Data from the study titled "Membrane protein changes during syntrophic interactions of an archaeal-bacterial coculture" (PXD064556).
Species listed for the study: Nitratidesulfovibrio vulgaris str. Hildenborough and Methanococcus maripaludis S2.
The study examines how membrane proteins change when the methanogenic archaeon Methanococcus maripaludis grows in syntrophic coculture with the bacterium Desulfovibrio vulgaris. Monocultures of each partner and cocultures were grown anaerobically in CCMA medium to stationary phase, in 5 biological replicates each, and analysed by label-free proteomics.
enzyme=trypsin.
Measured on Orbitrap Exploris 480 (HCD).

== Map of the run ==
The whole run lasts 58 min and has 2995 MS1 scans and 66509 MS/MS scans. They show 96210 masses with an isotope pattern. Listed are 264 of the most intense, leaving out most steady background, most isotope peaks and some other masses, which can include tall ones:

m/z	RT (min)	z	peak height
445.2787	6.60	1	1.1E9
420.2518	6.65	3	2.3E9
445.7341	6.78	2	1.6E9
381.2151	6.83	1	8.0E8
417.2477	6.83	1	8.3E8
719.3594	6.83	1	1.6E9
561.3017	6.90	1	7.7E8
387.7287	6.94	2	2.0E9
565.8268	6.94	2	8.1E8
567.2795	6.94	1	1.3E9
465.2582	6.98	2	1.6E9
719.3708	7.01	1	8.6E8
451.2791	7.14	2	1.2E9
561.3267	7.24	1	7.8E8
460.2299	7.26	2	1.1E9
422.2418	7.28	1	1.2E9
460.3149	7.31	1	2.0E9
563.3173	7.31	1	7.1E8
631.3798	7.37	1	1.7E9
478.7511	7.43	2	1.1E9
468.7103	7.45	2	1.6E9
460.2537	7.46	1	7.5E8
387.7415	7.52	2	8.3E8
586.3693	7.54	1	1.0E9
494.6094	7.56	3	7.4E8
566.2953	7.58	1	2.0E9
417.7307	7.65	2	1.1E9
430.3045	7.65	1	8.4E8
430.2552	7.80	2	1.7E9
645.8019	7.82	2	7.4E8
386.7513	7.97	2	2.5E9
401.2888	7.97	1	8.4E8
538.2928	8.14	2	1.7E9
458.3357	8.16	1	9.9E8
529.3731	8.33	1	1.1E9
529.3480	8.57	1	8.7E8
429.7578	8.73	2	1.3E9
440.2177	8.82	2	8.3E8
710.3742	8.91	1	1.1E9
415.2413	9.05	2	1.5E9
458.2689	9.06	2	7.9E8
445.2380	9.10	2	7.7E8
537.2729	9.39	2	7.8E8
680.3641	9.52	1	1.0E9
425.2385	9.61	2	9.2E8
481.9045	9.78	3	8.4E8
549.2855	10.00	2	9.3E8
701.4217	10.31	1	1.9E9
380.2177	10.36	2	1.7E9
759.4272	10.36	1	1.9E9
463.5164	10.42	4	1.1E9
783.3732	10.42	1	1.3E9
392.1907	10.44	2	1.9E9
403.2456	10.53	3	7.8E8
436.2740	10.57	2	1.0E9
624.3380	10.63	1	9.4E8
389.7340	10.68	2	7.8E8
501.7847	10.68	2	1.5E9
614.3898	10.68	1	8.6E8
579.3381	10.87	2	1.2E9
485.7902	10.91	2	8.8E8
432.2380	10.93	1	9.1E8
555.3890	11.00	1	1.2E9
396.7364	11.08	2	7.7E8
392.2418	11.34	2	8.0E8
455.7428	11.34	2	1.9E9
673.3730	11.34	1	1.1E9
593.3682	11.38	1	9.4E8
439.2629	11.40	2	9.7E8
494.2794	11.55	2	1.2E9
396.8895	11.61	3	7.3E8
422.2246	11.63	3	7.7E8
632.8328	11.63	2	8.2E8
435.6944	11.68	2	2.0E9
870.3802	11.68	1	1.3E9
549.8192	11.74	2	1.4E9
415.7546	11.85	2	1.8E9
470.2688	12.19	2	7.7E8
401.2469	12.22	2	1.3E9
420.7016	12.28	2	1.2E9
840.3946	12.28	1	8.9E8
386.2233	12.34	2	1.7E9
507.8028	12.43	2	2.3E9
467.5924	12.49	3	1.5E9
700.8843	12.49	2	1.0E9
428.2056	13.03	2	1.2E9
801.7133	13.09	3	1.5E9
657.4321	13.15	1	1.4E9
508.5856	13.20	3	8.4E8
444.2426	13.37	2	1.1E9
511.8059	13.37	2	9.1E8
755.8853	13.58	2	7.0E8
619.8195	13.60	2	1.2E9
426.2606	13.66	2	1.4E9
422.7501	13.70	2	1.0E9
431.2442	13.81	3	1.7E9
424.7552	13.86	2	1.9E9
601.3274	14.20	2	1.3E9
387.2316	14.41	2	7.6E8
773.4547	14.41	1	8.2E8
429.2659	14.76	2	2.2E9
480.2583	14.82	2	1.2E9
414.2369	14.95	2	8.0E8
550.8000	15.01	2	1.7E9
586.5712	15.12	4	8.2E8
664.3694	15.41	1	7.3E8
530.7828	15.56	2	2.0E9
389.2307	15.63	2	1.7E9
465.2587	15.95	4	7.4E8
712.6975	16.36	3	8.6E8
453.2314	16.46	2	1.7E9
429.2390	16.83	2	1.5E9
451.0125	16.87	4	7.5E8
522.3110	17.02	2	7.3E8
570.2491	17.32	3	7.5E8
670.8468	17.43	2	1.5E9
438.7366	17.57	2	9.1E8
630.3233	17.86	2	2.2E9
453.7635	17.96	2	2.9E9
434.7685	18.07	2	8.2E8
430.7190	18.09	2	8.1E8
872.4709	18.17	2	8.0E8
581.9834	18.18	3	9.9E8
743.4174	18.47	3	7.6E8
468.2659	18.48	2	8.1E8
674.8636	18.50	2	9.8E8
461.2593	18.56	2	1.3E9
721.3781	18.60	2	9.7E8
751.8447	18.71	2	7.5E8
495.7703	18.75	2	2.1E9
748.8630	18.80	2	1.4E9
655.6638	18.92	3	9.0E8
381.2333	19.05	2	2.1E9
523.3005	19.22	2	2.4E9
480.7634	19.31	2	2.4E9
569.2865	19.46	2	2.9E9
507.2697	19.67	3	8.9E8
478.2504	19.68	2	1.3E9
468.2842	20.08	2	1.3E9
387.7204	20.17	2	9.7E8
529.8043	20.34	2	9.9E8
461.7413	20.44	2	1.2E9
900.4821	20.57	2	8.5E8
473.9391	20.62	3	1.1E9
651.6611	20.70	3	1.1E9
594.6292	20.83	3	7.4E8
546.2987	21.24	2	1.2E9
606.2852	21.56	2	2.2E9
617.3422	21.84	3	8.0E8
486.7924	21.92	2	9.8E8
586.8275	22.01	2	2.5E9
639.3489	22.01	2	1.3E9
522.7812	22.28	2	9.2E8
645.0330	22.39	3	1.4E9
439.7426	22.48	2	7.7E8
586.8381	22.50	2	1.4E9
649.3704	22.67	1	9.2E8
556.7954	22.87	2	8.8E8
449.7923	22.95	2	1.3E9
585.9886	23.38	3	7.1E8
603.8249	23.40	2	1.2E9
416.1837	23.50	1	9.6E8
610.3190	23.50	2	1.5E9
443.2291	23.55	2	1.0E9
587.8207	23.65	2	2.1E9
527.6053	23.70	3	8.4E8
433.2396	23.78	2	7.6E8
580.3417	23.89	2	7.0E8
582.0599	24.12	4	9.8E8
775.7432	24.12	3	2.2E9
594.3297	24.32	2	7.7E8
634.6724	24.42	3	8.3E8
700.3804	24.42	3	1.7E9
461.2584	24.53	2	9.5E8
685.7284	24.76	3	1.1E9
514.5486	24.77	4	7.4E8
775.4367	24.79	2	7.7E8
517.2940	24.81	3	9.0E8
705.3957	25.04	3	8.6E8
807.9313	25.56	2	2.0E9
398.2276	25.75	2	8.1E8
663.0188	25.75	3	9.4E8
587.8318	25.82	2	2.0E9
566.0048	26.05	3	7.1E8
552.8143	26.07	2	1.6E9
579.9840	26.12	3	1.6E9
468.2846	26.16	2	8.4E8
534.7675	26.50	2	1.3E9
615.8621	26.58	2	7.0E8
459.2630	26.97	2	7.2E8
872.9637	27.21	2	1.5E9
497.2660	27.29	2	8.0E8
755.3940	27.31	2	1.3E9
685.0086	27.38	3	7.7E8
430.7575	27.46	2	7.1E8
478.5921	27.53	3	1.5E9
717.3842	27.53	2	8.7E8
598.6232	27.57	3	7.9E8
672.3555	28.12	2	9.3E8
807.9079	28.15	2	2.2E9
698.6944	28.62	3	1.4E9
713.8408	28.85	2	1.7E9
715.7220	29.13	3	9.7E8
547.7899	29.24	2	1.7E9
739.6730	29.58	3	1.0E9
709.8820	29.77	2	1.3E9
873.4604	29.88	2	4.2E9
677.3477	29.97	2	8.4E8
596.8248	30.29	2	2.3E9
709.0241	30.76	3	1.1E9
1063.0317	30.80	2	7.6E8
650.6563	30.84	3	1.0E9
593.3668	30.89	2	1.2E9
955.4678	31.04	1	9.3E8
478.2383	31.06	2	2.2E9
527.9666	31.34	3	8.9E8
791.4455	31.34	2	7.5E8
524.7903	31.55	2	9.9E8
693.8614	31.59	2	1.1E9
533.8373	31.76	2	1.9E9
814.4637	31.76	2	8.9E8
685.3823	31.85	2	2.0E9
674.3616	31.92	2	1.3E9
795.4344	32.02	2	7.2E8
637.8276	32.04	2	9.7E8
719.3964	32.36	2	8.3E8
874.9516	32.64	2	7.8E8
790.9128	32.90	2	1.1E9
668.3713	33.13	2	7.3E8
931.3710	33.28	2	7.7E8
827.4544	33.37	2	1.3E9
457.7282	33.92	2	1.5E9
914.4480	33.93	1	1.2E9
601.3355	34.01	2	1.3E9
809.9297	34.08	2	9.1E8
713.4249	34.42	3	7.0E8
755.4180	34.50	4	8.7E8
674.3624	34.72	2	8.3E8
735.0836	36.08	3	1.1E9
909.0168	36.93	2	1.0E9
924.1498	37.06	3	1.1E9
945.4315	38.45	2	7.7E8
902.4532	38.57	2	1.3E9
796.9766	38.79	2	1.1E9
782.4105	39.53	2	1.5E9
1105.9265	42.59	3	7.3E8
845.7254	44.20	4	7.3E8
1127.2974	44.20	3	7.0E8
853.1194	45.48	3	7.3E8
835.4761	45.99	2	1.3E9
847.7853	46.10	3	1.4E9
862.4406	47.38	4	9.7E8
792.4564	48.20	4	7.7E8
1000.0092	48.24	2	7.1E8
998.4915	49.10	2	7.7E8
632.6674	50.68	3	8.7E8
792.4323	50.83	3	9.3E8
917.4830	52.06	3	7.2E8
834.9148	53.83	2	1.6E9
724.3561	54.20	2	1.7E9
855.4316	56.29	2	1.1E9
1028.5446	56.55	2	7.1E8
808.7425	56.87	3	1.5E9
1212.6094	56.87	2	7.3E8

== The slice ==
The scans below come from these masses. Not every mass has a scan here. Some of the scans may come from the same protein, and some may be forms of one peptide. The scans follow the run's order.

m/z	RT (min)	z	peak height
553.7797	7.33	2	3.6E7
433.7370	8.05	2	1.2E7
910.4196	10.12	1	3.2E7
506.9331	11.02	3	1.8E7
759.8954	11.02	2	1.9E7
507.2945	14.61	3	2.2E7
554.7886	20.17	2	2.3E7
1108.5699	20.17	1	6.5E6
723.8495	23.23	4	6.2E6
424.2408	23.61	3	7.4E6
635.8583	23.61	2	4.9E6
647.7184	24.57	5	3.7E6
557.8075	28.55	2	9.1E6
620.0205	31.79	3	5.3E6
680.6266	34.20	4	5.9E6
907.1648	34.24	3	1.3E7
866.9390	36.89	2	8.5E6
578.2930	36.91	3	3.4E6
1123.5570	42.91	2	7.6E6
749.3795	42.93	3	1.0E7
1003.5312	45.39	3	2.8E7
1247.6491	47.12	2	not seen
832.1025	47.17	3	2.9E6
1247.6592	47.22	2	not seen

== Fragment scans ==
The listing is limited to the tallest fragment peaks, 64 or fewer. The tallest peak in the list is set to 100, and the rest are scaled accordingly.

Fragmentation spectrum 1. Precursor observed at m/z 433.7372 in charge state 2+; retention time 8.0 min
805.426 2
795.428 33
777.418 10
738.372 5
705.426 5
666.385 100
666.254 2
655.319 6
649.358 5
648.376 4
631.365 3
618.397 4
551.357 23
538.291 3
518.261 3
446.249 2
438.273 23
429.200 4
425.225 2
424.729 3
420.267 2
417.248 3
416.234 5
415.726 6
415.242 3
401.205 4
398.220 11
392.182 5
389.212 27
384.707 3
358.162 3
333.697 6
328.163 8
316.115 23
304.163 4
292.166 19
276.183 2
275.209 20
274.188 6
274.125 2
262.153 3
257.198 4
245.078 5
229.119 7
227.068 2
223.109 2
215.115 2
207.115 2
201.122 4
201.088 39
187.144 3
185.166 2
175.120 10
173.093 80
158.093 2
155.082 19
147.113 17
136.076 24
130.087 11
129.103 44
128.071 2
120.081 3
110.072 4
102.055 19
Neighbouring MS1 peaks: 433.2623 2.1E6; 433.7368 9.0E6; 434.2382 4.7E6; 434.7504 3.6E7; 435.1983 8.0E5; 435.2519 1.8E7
Call: AEDLYKK
How sure: 99%
Ions assigned: y5 (666.385), a2 (173.093), y1-H2O (129.103), b2 (201.088), y6 (795.428), y6-H2O++ (389.212), Imm-Y (136.076), b3 (316.115), y4 (551.357), y3 (438.273), y2 (275.209), Imm-E (102.055), YK internal (292.166), y1 (147.113), y6++ (398.220), y1-NH3 (130.087), y6-H2O (777.418), DL internal (229.119), y5++ (333.697), DLY internal (392.182), ED internal (245.078), y5-NH3 (649.358), DL-CO internal (201.122), y2-H2O (257.198), b4 (429.200), y5-H2O (648.376), a4 (401.205), EDL internal (358.162), p-H2O++ (424.729), ED-H2O internal (227.068), p-NH3++ (425.225), y4++ (276.183)

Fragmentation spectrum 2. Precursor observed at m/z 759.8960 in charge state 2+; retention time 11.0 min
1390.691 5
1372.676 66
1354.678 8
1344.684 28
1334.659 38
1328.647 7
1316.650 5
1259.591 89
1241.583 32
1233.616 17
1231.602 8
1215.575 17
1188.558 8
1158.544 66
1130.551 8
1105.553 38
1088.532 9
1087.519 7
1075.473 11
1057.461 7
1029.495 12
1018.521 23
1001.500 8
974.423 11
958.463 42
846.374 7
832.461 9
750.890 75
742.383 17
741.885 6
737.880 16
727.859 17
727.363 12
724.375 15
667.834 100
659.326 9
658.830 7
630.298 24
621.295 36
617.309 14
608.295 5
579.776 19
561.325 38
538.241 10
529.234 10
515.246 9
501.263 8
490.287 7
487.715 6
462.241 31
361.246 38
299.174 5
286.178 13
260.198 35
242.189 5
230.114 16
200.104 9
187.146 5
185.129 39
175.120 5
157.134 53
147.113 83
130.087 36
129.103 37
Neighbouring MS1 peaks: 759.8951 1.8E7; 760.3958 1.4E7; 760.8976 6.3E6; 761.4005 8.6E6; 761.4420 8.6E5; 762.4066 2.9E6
Call: AITQSGERDAETIK
How sure: 99%
Ions assigned: y12++ (667.834), b12 (1259.591), y1 (147.113), p-H2O++ (750.890), b11 (1158.544), b13 (1372.676), a2 (157.134), b9 (958.463), b2 (185.129), y10 (1105.553), y5 (561.325), y12 (1334.659), y3 (361.246), y1-H2O (129.103), y1-NH3 (130.087), b12-H2O++ (621.295), y2 (260.198), b12-H2O (1241.583), a13 (1344.684), b12++ (630.298), y9 (1018.521), b11++ (579.776), y11 (1233.616), TQ internal (230.114), y13++ (724.375), y11++ (617.309), b3 (286.178), b10 (1029.495), y7 (832.461), y6-NH3 (659.326), y10-NH3 (1088.532), a12 (1231.602), a11 (1130.551), y9-NH3 (1001.500), y4 (490.287), y12-H2O++ (658.830), y2-H2O (242.189), y12-H2O (1316.650)

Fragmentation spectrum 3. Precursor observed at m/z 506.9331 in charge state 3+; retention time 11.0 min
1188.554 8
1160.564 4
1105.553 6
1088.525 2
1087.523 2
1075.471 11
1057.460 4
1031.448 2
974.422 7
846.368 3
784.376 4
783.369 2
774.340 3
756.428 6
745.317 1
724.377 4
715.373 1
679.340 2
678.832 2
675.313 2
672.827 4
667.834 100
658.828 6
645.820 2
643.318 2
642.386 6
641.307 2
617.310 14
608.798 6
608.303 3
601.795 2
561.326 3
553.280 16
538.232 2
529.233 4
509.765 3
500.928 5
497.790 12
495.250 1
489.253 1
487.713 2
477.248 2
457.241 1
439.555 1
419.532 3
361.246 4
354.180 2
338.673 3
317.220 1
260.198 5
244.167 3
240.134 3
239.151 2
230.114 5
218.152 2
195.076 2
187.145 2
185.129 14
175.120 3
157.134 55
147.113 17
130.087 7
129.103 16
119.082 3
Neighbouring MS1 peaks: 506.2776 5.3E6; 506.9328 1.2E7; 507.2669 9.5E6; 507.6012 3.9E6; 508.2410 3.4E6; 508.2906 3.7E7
Same neutral mass as scan 2, in a different charge state and at about the same time. The peaks in common include that scan's y1, y2, y3, y5, y10, y11++, y12++ and y13++.
Call: AITQSGERDAETIK
How sure: 99%
Ions assigned: y12++ (667.834), a2 (157.134), y1 (147.113), y10++ (553.280), y1-H2O (129.103), b2 (185.129), y11++ (617.310), y1-NH3 (130.087), y12-H2O++ (658.828), y10 (1105.553), y11-NH3++ (608.798), p-H2O+++ (500.928), TQ internal (230.114), y2 (260.198), y13++ (724.377), y3 (361.246), y5 (561.326), y9++ (509.765), y11-H2O++ (608.303), y10-NH3 (1088.525), y13-H2O++ (715.373)

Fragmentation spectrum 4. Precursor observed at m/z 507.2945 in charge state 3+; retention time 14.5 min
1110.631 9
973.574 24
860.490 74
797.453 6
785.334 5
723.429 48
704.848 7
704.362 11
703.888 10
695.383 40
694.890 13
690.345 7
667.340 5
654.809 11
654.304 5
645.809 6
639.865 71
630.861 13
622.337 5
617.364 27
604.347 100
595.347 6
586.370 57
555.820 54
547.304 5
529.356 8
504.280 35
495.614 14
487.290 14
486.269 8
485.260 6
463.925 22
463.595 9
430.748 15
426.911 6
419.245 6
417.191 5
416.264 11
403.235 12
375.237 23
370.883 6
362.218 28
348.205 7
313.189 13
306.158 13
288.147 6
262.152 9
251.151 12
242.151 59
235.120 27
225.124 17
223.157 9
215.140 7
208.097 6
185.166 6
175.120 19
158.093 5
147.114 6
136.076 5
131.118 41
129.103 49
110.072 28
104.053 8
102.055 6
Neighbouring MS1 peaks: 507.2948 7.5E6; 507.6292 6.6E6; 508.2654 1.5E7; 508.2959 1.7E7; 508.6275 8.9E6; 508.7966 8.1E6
Call: LQAPHIHHGLALGR
How sure: 99%
Ions assigned: y11++ (604.347), y8 (860.490), y12++ (639.865), b2 (242.151), y6 (586.370), y10++ (555.820), y7 (723.429), y13-NH3++ (695.383), Imm-H (110.072), y7++ (362.218), PH internal (235.120), y9 (973.574), y1 (175.120), b2-NH3 (225.124), y8++ (430.748), y9++ (487.290), APH internal (306.158), b3 (313.189), HI internal (251.151), y11+++ (403.235), y4 (416.264), y13++ (703.888), HI-CO internal (223.157), y10 (1110.631), PHI internal (348.205), b7 (797.453), y12+++ (426.911), APHI internal (419.245), y1-NH3 (158.093), b5 (547.304)

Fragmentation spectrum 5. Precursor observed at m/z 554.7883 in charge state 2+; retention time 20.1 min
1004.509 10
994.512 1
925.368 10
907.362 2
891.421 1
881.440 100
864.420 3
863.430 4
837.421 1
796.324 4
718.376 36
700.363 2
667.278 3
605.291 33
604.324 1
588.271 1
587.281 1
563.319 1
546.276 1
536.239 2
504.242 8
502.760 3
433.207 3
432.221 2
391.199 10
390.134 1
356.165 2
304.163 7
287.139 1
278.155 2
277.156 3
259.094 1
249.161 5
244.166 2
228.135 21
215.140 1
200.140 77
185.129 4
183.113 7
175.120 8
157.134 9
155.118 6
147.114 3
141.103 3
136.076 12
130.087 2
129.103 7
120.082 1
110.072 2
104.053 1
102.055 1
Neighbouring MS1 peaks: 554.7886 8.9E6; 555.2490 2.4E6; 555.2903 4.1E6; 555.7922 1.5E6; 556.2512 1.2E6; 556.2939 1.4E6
Call: NIYLTAEER
How sure: 99%
Ions assigned: y7 (881.440), a2 (200.140), y6 (718.376), y5 (605.291), b2 (228.135), Imm-Y (136.076), b3 (391.199), y4 (504.242), y1 (175.120), y2 (304.163), IY-CO internal (249.161), y7-H2O (863.430), y7-NH3 (864.420), IY internal (277.156), y3 (433.207), y6-H2O (700.363), y7-H2O++ (432.221), y2-NH3 (287.139), EE internal (259.094), y5-H2O (587.281), LT internal (215.140), p-NH3++ (546.276), Imm-E (102.055)

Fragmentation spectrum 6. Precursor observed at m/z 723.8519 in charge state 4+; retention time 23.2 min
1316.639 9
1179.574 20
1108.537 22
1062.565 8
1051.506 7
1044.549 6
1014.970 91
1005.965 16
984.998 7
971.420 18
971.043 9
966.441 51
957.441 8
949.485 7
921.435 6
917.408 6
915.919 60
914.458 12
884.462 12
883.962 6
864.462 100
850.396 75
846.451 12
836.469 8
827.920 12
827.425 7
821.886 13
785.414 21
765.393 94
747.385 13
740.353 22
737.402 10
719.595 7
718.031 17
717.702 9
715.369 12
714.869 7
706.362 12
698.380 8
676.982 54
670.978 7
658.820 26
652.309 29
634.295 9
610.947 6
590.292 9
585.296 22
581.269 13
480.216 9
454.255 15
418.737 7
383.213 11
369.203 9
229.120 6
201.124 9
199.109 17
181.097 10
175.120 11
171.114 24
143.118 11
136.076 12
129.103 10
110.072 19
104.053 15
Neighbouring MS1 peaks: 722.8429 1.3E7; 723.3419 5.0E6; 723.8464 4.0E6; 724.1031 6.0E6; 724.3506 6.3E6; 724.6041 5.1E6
Call: ADGVHTALVPTMGYYHAGHESLMAHAR
How sure: 99%
Ions assigned: b9 (864.462), b8 (765.393), y18++ (1014.970), y15++ (850.396), y16++ (915.919), y18+++ (676.982), y17++ (966.441), b7 (652.309), y12++ (658.820), PT-CO internal (171.114), y10 (1108.537), y13++ (740.353), y5 (585.296), y7 (785.414), y11 (1179.574), Imm-H (110.072), PT internal (199.109), y18-H2O++ (1005.965), y4 (454.255), Imm-M (104.053), y14++ (821.886), b8-H2O (747.385), b6 (581.269), Imm-Y (136.076), b9-H2O (846.451), y8 (914.458), y1 (175.120), y3 (383.213), a8 (737.402), PT-H2O internal (181.097), y11++ (590.292), SL internal (201.124), b7-H2O (634.295), y12 (1316.639), a9 (836.469), y6 (698.380), b11 (1062.565), y17-H2O++ (957.441), y9 (1051.506), p-NH3++++ (719.595), b18++ (921.435), y16+++ (610.947), b11-H2O (1044.549)

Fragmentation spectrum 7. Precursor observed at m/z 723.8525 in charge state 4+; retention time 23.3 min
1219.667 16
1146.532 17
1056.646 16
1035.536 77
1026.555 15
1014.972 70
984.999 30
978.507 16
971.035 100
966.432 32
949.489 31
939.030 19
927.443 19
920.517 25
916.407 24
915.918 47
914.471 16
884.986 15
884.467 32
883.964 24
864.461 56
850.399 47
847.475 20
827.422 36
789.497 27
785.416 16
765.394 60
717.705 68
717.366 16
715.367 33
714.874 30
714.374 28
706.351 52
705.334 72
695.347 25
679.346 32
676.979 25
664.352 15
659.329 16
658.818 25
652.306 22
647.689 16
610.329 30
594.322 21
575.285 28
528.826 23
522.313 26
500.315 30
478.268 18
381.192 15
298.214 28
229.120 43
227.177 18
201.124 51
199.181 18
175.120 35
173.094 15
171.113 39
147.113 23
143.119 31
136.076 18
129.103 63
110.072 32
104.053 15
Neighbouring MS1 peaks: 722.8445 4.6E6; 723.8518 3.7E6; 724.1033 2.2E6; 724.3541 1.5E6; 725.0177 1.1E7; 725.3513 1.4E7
The same precursor as scan 6 and at about the same time. Shared peaks include that scan's y7, y8, y12++, y15++, y16++, y17++, y18++ and y18+++.
Call: ADGVHTALVPTMGYYHAGHESLMAHAR
How sure: 90%
Ions assigned: y18++ (1014.972), b8 (765.394), b9 (864.461), y15++ (850.399), y16++ (915.918), y1 (175.120), Imm-H (110.072), y17++ (966.432), y12++ (658.818), y18+++ (676.979), b7 (652.306), Imm-Y (136.076), y7 (785.416), y8 (914.471), Imm-M (104.053)

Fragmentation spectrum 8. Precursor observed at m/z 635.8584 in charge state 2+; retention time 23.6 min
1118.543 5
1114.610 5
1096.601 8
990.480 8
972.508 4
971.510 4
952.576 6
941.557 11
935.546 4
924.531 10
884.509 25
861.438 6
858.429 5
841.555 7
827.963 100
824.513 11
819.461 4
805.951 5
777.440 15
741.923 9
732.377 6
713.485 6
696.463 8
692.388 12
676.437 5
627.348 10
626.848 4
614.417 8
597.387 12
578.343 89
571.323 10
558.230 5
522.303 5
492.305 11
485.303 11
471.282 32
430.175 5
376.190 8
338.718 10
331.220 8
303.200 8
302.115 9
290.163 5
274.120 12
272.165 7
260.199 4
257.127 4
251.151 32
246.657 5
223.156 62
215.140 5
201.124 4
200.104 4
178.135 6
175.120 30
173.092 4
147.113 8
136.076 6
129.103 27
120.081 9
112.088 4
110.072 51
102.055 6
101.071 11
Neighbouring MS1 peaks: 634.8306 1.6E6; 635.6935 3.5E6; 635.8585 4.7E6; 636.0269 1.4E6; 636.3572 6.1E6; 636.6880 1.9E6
Call: DWQQVAVIRR
How sure: 99%
Ions assigned: y9++ (578.343), y1 (175.120), a2 (274.120), y5-NH3 (597.387), Imm-Q (101.071), y8++ (485.303), y7-NH3 (824.513), p-NH3++ (627.348), b2 (302.115), y6-NH3 (696.463), b9 (1096.601), y5 (614.417), y2 (331.220), y8-NH3 (952.576), y6 (713.485), b4 (558.230), b3 (430.175), Imm-R-NH3 (112.088), p-H2O++ (626.848)

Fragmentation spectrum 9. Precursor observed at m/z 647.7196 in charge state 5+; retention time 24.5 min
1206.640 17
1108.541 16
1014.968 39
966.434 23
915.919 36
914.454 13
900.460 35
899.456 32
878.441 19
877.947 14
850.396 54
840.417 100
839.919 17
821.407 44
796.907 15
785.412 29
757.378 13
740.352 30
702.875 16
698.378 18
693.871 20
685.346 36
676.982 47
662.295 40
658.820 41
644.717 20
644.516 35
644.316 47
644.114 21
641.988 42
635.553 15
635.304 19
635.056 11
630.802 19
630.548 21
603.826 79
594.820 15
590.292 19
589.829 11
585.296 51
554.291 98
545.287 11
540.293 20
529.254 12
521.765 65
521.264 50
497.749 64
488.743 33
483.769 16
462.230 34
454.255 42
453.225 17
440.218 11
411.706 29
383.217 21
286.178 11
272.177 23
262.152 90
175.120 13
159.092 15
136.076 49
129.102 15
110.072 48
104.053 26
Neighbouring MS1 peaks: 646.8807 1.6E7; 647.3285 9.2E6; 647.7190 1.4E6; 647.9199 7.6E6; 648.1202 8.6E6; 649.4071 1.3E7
Relative to scan 7, the neutral mass is about 342.18 Da heavier. The peaks in common include scan 7's y7, y8, y12++, y15++, y16++, y17++, y18++ and y18+++. Shifted by that mass: that scan's b9 to 1206.640 (b11 here).
Call: WRADGVHTALVPTMGYYHAGHESLMAHAR
How sure: 99%
Ions assigned: b10++ (554.291), b11++ (603.826), b9++ (497.749), y15++ (850.396), y5 (585.296), Imm-Y (136.076), Imm-H (110.072), y18+++ (676.982), p-NH3^5 (644.316), y4 (454.255), y12++ (658.820), y18++ (1014.968), b6 (685.346), y16++ (915.919), p-NH3^5 isotope (644.516), b8++ (462.230), b9-H2O++ (488.743), y13++ (740.352), b7++ (411.706), y7 (785.412), Imm-M (104.053), y17++ (966.434), y3 (383.217), p-H2O^5 (644.114), b13-H2O++ (693.871), p-NH3^5 2nd isotope (644.717), y11++ (590.292), b16++ (878.441), y6 (698.378), b8-H2O++ (453.225), b11 (1206.640), b13++ (702.875), y10 (1108.541), b15++ (796.907), b11-H2O++ (594.820), Imm-W (159.092), y8 (914.454), y1 (175.120), b4 (529.254), TAL internal (286.178), b10-H2O++ (545.287)

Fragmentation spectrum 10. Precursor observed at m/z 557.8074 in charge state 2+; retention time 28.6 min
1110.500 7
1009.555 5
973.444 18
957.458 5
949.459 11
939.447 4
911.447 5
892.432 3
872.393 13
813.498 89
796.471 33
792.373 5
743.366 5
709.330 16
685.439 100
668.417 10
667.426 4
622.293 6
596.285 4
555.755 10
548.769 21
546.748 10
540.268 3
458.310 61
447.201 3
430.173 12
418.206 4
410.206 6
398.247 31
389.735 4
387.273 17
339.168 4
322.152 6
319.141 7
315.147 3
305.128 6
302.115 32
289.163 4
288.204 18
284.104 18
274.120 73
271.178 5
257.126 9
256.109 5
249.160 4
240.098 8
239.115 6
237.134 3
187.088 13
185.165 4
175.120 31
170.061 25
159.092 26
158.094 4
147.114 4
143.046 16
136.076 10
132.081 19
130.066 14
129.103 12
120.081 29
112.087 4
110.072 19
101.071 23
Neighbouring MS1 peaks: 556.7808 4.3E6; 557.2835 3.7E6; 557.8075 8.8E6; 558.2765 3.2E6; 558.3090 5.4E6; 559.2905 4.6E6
Compared with scan 8, this peptide measures about 156.10 Da lighter. Recurring here: that scan's b2, b3 and y1. Shifted by that mass: that scan's y5 to 458.310 (y4 here).
Call: DWQQVAVIR
How sure: 99%
Ions assigned: y6 (685.439), y7 (813.498), a2 (274.120), y4 (458.310), y7-NH3 (796.471), b2 (302.115), y1 (175.120), Imm-W (159.092), Imm-Q (101.071), b2-H2O (284.104), y2 (288.204), y3 (387.273), b3 (430.173), y6-NH3 (668.417), QQ internal (257.126), y2-NH3 (271.178), Imm-R-NH3 (112.087), y1-NH3 (158.094), WQ internal (315.147)

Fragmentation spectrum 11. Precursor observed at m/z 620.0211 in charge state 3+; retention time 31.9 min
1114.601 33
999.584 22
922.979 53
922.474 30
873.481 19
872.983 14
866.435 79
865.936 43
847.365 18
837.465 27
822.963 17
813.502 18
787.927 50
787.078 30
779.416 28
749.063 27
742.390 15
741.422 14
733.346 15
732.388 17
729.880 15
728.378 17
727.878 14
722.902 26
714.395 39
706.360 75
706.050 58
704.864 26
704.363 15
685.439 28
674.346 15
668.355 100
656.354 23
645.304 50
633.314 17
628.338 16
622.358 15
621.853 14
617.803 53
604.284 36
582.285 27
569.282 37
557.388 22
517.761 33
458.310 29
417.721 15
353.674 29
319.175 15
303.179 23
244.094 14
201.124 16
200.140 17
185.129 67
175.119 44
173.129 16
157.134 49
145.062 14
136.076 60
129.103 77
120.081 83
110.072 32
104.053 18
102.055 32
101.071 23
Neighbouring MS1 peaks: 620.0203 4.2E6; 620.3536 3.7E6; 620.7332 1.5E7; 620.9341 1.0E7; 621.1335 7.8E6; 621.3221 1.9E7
Relative to scan 10, the neutral mass is about 743.44 Da heavier. Shared peaks include scan 10's y1, y4, y6 and y7.
Call: IAVFGQKDWQQVAVIR
How sure: 99%
Ions assigned: Imm-F (120.081), b2 (185.129), y13++ (787.927), a2 (157.134), y1 (175.119), y12++ (714.395), y9 (1114.601), y4 (458.310), y6 (685.439), y13-NH3++ (779.416), y14++ (837.465), Imm-Q (101.071), y8 (999.584), y15++ isotope (873.481), y7 (813.502), b13-NH3++ isotope (728.378), y10++ isotope (622.358), y10++ (621.853), y15++ (872.983), b13-NH3++ (727.878)
Probably co-isolated: MLREDPKRAEEVFELLQYNEGNNSGR (5+, m/z 619.71): y3 (319.175), y6 (604.284), b5 (645.304), y8 (847.365)

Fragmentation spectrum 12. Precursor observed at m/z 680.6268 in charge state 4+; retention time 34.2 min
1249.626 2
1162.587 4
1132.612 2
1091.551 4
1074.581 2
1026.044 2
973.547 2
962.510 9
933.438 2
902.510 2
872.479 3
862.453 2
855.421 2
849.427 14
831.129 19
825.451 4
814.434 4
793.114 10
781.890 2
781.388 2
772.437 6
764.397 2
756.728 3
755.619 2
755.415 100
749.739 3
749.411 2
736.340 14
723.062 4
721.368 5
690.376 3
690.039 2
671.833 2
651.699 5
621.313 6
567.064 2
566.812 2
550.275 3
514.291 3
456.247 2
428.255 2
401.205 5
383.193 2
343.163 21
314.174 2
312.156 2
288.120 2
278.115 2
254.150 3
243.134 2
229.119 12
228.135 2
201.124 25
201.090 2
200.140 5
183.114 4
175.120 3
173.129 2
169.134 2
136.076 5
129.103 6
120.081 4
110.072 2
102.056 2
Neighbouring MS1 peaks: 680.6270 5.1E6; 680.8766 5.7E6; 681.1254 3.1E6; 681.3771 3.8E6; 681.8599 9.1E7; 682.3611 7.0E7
Call: DLNIPVDIVGRPIVREPDGLAMSSR
How sure: 90%
Ions assigned: y21+++ (755.415), a2 (201.124), b3 (343.163), y23+++ (831.129), b2 (229.119), y22+++ (793.114), y7 (721.368), y18+++ (651.699), LN-CO internal (200.140), y20+++ (723.062), y1 (175.120), y19+++ isotope (690.376), a4 (428.255), b4 (456.247), LN internal (228.135), PDGL internal (383.193), y14++ (764.397), y19-NH3++ (1026.044), y19+++ (690.039), y9 (933.438), y21++ (1132.612), PVD internal (312.156), Imm-E (102.056)

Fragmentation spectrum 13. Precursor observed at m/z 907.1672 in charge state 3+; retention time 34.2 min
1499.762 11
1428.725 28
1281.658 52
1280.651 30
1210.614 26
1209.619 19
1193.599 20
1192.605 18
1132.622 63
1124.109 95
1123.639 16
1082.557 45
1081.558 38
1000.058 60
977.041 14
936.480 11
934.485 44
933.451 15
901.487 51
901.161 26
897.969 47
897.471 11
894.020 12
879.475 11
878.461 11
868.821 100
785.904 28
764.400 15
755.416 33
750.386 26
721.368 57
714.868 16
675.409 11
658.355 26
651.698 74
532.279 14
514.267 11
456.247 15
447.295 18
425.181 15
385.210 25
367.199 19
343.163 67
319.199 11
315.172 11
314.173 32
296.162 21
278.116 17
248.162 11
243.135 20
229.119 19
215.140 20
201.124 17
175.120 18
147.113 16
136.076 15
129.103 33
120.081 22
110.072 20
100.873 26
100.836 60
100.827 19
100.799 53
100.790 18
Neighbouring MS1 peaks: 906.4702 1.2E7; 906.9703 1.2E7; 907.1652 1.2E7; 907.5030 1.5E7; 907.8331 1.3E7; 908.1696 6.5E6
The same neutral mass as scan 12, in a different charge state and at about the same time. Recurring here: scan 12's b2, b3, b4, y1, y7, y9, y14++ and y21++.
Call: DLNIPVDIVGRPIVREPDGLAMSSR
How sure: 90%
Ions assigned: y24+++ (868.821), y21-NH3++ (1124.109), b3 (343.163), y21++ (1132.622), b18++ (1000.058), y7 (721.368), p-NH3+++ (901.487), p-H2O+++ (901.161), b2 (229.119), y1 (175.120), a2 (201.124), y14++ (764.400), y9 (933.451), b4 (456.247), y18++ (977.041), b16++ (894.020)
Probably co-isolated: ELAAFAQFGSDLDKATK (2+, m/z 906.47): y1 (147.113), b2 (243.135), y2 (248.162), b3 (314.173), y3 (319.199), b4 (385.210), y4 (447.295), b5 (532.279), y6 (675.409), y9 (934.485), y10 (1081.558), y11 (1209.619), y12 (1280.651)

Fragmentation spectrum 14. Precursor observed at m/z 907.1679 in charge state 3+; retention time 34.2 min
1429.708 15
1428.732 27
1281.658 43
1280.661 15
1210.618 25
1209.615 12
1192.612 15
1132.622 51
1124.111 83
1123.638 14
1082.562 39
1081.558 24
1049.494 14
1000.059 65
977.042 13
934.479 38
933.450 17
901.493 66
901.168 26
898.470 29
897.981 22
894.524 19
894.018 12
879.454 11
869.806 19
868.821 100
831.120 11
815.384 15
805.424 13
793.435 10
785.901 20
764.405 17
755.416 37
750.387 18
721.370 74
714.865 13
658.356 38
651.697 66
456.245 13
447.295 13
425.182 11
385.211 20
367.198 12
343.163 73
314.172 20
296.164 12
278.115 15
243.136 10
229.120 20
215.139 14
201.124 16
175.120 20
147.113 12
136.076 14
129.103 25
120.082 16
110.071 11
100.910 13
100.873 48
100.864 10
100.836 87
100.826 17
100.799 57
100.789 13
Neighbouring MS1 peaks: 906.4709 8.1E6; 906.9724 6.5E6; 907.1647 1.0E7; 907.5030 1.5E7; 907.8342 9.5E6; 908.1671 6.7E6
The same precursor as scan 13 and at about the same time. Shared peaks include scan 13's b18++, y1, y7, y9, y14++, y18++, y21++ and y24+++.
Call: DLNIPVDIVGRPIVREPDGLAMSSR
How sure: 90%
Ions assigned: y24+++ (868.821), y21-NH3++ (1124.111), y7 (721.370), b3 (343.163), p-NH3+++ (901.493), b18++ (1000.059), y21++ (1132.622), y1 (175.120), b2 (229.120), b16++ isotope (894.524), y14++ (764.405), y9 (933.450), a2 (201.124), y18++ (977.042), b4 (456.245), b16++ (894.018), y23+++ (831.120)
Probably co-isolated: ELAAFAQFGSDLDKATK (2+, m/z 906.47): y1 (147.113), b2 (243.136), b3 (314.172), b4 (385.211), y4 (447.295), y10 (1081.558), y11 (1209.615), y12 (1280.661)

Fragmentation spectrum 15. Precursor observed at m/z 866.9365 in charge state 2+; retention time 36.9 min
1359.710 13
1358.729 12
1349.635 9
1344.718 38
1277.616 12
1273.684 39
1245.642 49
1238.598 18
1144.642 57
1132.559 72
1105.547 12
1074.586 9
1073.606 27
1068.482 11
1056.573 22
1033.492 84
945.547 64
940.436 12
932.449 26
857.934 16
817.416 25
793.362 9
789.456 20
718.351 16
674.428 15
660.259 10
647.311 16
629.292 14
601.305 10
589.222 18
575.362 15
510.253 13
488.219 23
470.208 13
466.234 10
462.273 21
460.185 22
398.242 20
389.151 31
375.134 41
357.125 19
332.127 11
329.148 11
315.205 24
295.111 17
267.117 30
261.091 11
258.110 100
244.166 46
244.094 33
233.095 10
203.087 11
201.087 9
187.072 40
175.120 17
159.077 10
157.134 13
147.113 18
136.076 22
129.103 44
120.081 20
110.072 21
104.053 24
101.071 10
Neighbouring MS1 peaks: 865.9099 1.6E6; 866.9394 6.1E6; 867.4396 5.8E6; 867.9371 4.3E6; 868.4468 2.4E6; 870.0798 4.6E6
Call: DAAMAEAQGVDVLFAPK
How sure: 99%
Ions assigned: b3 (258.110), y9 (945.547), y11 (1144.642), y2 (244.166), y1-H2O (129.103), b2 (187.072), y12 (1273.684), y13 (1344.718), b4 (389.151), y10 (1073.606), Imm-M (104.053), y3 (315.205), y10-NH3 (1056.573), b5 (460.185), y4 (462.273), y7 (789.456), Imm-F (120.081), y1 (147.113), b6 (589.222), p-H2O++ (857.934), y5 (575.362), y6 (674.428), AM internal (203.087), EAQ internal (329.148), MAE internal (332.127), a2 (159.077), Imm-Q (101.071), b7 (660.259), AE internal (201.087)

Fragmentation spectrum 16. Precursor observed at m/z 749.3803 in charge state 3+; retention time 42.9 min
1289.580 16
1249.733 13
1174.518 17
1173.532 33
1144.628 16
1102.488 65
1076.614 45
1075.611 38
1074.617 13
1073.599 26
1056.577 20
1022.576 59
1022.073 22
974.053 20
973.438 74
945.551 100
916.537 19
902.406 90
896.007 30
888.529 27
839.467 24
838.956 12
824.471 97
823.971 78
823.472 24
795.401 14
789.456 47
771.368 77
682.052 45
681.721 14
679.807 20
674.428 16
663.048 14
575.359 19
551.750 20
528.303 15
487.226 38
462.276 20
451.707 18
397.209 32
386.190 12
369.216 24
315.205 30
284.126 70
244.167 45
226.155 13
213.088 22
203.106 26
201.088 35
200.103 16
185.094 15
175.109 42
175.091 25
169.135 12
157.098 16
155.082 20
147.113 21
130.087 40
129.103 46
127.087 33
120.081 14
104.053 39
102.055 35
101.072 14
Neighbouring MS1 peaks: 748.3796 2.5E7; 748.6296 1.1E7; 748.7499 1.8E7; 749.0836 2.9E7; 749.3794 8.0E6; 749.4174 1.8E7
Relative to scan 15, this peptide measures about 513.26 Da heavier. The peaks in common include that scan's y3, y4, y5, y6, y7, y9, y10 and y11. Shifted by that mass: that scan's b3 to 771.368 (b7 here), b4 to 902.406 (b8 here), b5 to 973.438 (b9 here), b6 to 1102.488 (b10 here), b7 to 1173.532 (b11 here).
Call: DLERDAAMAEAQGVDVLFAPK
How sure: 99%
Ions assigned: y9 (945.551), b8 (902.406), b7 (771.368), b9 (973.438), b10 (1102.488), y7 (789.456), y1-H2O (129.103), y2 (244.167), y1-NH3 (130.087), Imm-M (104.053), b9++ (487.226), AE internal (201.088), Imm-E (102.055), b11 (1173.532), y3 (315.205), y8 (888.529), y10 (1073.599), y1 (147.113), b10++ (551.750), y4 (462.276), b13++ (679.807), y10-NH3 (1056.577), y5 (575.359), b8++ (451.707), y6 (674.428), GV internal (157.098), AQ internal (200.103), y11 (1144.628), y10-H2O++ (528.303), Imm-Q (101.072), Imm-F (120.081), y2-H2O (226.155), b7++ (386.190)

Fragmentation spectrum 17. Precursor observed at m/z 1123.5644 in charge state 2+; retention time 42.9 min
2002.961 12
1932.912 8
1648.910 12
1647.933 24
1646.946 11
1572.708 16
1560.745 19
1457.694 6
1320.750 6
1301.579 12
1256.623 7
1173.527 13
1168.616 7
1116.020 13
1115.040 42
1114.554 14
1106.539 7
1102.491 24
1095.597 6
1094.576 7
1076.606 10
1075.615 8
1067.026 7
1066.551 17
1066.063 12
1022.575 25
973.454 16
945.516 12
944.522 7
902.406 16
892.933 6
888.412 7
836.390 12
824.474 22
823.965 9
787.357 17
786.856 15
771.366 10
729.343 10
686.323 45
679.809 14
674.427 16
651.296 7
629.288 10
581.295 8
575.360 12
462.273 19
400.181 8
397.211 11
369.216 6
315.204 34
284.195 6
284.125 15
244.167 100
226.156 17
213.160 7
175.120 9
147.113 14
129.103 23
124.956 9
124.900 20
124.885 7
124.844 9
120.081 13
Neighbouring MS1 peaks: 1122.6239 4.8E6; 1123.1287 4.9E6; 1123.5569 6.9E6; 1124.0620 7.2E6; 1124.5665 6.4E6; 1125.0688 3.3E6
Same neutral mass as scan 16, in a different charge state and at about the same time. Recurring here: scan 16's b11, b13++, y1, y2, y3, y4, y5 and y6.
Call: DLERDAAMAEAQGVDVLFAPK
How sure: 99%
Ions assigned: y2 (244.167), y3 (315.204), b10 (1102.491), y1-H2O (129.103), y4 (462.273), b15++ isotope (787.357), y2-H2O (226.156), b9 (973.454), b15 (1572.708), b8 (902.406), y6 (674.427), b15++ (786.856), y1 (147.113), b13++ (679.809), p-H2O++ (1114.554), b11 (1173.527), Imm-F (120.081), b19 (2002.961), y5 (575.360), y20++ (1066.063), b16++ (836.390), b12 (1301.579), b5 (629.288), b14++ (729.343), b7 (771.366), b12++ (651.296), VL internal (213.160), b17++ (892.933)

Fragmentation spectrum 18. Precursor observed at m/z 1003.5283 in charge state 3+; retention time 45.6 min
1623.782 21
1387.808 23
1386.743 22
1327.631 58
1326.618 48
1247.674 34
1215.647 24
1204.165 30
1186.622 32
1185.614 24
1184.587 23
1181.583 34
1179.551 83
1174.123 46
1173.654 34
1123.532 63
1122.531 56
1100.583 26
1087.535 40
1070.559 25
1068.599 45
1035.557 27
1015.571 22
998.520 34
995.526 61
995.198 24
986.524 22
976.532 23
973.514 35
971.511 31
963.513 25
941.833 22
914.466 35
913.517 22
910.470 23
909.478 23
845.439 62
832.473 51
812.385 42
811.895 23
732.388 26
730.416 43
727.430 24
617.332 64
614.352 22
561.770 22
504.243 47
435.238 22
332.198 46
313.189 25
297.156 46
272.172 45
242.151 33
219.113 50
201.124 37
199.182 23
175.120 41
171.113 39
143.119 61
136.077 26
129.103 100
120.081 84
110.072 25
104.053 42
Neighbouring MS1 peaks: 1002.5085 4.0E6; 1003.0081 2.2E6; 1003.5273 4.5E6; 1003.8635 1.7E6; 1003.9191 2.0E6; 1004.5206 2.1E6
Call: AVSEKVIVSLFVNPAQFGPGEDFAAYPR
How sure: 90%
Ions assigned: Imm-F (120.081), y11 (1179.551), y10 isotope (1123.532), a2 (143.119), y12 isotope (1327.631), y10 (1122.531), y12 (1326.618), y9-H2O++ (504.243), PAQ internal (297.156), y2 (272.172), y1 (175.120), b2 (171.113), y23++ (1247.674), Imm-Y (136.077), b7 (727.430), y15++ (811.895), y3 (435.238), b6 (614.352), y10++ (561.770)

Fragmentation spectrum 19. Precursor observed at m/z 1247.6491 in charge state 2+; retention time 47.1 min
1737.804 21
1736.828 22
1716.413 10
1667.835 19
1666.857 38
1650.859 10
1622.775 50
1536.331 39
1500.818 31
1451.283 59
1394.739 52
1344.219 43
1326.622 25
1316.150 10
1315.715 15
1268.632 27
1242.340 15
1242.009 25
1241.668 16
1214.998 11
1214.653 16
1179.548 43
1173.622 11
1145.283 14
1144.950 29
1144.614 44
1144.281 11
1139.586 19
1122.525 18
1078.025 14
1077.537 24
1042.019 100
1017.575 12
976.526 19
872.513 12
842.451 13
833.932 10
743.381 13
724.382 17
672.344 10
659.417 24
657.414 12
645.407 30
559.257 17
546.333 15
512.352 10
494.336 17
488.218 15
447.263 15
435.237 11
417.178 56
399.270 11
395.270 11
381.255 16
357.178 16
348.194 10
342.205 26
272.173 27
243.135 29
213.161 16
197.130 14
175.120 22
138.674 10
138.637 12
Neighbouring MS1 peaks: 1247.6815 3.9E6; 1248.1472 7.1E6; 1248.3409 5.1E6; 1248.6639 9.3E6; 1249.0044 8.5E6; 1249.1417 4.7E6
Relative to scan 18, this peptide measures about 514.28 Da lighter. Recurring here: scan 18's y1, y2, y3, y10, y11 and y12.
Call: VIVSLFVNPAQFGPGEDFAAYPR
How sure: 99%
Ions assigned: y15 (1622.775), y11 (1179.548), y2 (272.173), y12 (1326.622), b6 (659.417), y16 (1736.828), y1 (175.120), y10 (1122.525), y6 (724.382), b5-H2O (494.336), b4-H2O (381.255), b2 (213.161), VSLF internal (447.263), y3 (435.237), b5 (512.352), SLF internal (348.194)
Probably co-isolated: IEVAPGFDPTSIEYGFDAAQVLR (2+, m/z 1248.13): b2 (243.135), b3 (342.205), y9 (976.526), y10 (1139.586), y11 (1268.632), y15 (1666.857)

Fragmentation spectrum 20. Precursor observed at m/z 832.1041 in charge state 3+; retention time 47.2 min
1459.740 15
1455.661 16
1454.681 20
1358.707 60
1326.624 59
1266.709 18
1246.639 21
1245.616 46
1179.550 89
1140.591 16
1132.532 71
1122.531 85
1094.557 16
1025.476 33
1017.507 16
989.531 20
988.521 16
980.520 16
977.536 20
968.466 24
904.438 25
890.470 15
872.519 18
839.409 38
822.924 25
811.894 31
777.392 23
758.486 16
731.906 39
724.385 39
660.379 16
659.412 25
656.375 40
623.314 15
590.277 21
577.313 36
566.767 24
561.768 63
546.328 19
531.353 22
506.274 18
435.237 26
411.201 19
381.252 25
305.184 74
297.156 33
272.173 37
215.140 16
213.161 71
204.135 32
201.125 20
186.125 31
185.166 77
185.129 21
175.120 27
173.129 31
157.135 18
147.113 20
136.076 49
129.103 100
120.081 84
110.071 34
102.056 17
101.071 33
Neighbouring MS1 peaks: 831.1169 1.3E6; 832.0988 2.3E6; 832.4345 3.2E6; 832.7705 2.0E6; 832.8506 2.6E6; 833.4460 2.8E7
Same neutral mass as scan 19, at another charge and at about the same time. Shared peaks include that scan's b6, y1, y2, y3, y6, y10, y11 and y12.
Call: VIVSLFVNPAQFGPGEDFAAYPR
How sure: 99%
Ions assigned: y11 (1179.550), y10 (1122.531), Imm-F (120.081), a2 (185.166), b2 (213.161), y10++ (561.768), y12 (1326.624), Imm-Y (136.076), y6 (724.385), y7 (839.409), y2 (272.173), y5 (577.313), PAQ internal (297.156), y9 (1025.476), Imm-Q (101.071), SL-CO internal (173.129), y15++ (811.894), y1 (175.120), y3 (435.237), b4-H2O (381.252), b6 (659.412), y11++ (590.277), y13 (1454.681), SL internal (201.125), y7-H2O++ (411.201), y4 (506.274), Imm-E (102.056), b7 (758.486)

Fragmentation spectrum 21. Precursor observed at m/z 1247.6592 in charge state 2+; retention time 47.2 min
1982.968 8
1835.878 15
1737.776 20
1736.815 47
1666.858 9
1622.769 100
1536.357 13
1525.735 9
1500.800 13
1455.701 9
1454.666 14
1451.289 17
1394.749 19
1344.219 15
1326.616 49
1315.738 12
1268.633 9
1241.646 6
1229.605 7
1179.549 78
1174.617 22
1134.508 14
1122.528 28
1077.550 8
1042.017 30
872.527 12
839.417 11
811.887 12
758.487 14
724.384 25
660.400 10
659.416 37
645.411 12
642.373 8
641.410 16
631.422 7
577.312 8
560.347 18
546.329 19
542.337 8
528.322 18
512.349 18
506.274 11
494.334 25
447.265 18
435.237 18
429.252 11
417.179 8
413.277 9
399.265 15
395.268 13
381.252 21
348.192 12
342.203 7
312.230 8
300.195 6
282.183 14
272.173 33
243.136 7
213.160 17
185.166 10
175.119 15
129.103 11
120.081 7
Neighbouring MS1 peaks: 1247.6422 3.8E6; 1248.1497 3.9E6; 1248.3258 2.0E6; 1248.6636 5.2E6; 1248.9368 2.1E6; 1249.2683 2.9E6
Same neutral mass as scan 20, at another charge and at about the same time. Recurring here: that scan's y5, y6, y7, y10, y11, y12, y13 and y15++.
Call: VIVSLFVNPAQFGPGEDFAAYPR
How sure: 90%
Ions assigned: y15 (1622.769), y11 (1179.549), y12 (1326.616), y16 (1736.815), b6 (659.416), y2 (272.173), y10 (1122.528), b5-H2O (494.334), y6 (724.384), b4-H2O (381.252), VSLF internal (447.265), y3 (435.237), b5 (512.349), b2 (213.160), b6-H2O (641.410), y17 (1835.878), b4 (399.265), y1 (175.119), b7 (758.487), y13 (1454.666), IVS-H2O internal (282.183), b8 (872.527), SLF internal (348.192), y15++ (811.887), b12 (1315.738), y7 (839.417), y4 (506.274), a2 (185.166), IVSL internal (413.277), y14 (1525.735), y5 (577.312), y18 (1982.968), b3 (312.230), Imm-F (120.081), a6 (631.422), IVS internal (300.195)

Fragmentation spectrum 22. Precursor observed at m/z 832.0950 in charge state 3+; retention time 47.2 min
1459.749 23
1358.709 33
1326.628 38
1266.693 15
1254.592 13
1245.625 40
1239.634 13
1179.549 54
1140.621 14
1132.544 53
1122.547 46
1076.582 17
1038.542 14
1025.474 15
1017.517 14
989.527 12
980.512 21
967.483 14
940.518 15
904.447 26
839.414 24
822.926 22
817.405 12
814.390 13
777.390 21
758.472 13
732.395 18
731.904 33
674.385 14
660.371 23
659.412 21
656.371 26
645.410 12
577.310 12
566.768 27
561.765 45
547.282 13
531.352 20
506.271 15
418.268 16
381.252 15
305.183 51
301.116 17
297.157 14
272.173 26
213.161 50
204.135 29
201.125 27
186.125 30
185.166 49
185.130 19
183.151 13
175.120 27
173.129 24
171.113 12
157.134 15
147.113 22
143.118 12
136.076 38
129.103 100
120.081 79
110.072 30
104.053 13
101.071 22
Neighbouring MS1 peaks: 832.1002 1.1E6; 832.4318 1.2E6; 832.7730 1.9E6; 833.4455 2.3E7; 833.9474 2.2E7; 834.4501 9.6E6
The same neutral mass as scan 19, at another charge and at about the same time. The peaks in common include scan 19's b2, b6, y1, y2, y10, y11 and y12.
Call: VIVSLFVNPAQFGPGEDFAAYPR
How sure: 90%
Ions assigned: Imm-F (120.081), y11 (1179.549), y21-H2O++ (1132.544), b2 (213.161), a2 (185.166), y10 (1122.547), y10++ (561.765), Imm-Y (136.076), y12 (1326.628), y1 (175.120), y2 (272.173), y7 (839.414), Imm-Q (101.071), b6 (659.412), y4 (506.271), y9 (1025.474), b4-H2O (381.252), PAQ internal (297.157), b7 (758.472), y5 (577.310)

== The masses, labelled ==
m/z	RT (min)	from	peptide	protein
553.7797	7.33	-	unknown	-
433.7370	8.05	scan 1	AEDLYKK	panC
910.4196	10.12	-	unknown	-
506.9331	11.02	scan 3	AITQSGERDAETIK	panC
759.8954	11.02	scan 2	AITQSGERDAETIK	panC
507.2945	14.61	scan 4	LQAPHIHHGLALGR	panC
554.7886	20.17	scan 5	NIYLTAEER	panC
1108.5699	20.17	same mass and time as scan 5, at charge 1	NIYLTAEER	panC
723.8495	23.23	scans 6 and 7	ADGVHTALVPTMGYYHAGHESLMAHAR	panC
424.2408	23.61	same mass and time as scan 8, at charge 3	DWQQVAVIRR	panC
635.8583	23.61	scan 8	DWQQVAVIRR	panC
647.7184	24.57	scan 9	WRADGVHTALVPTMGYYHAGHESLMAHAR	panC
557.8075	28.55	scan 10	DWQQVAVIR	panC
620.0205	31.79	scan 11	IAVFGQKDWQQVAVIR	panC
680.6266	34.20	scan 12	DLNIPVDIVGRPIVREPDGLAMSSR	panC
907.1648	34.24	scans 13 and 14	DLNIPVDIVGRPIVREPDGLAMSSR	panC
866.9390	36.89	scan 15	DAAMAEAQGVDVLFAPK	panC
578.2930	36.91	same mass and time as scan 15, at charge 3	DAAMAEAQGVDVLFAPK	panC
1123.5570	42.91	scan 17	DLERDAAMAEAQGVDVLFAPK	panC
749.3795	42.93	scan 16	DLERDAAMAEAQGVDVLFAPK	panC
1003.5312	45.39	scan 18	AVSEKVIVSLFVNPAQFGPGEDFAAYPR	panC
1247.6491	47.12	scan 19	VIVSLFVNPAQFGPGEDFAAYPR	panC
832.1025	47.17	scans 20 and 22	VIVSLFVNPAQFGPGEDFAAYPR	panC
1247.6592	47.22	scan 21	VIVSLFVNPAQFGPGEDFAAYPR	panC

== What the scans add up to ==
- Scans 1, 2, 3, 4, 5, 6, 7, 8, 9, 10, 11, 12, 13, 14, 15, 16, 17, 18, 19, 20, 21 and 22: 14 peptides of Pantothenate synthetase (panC, Q729A4, Nitratidesulfovibrio vulgaris). These scans cover residues 17-101, 143-159 and 163-224 of its 283 residues.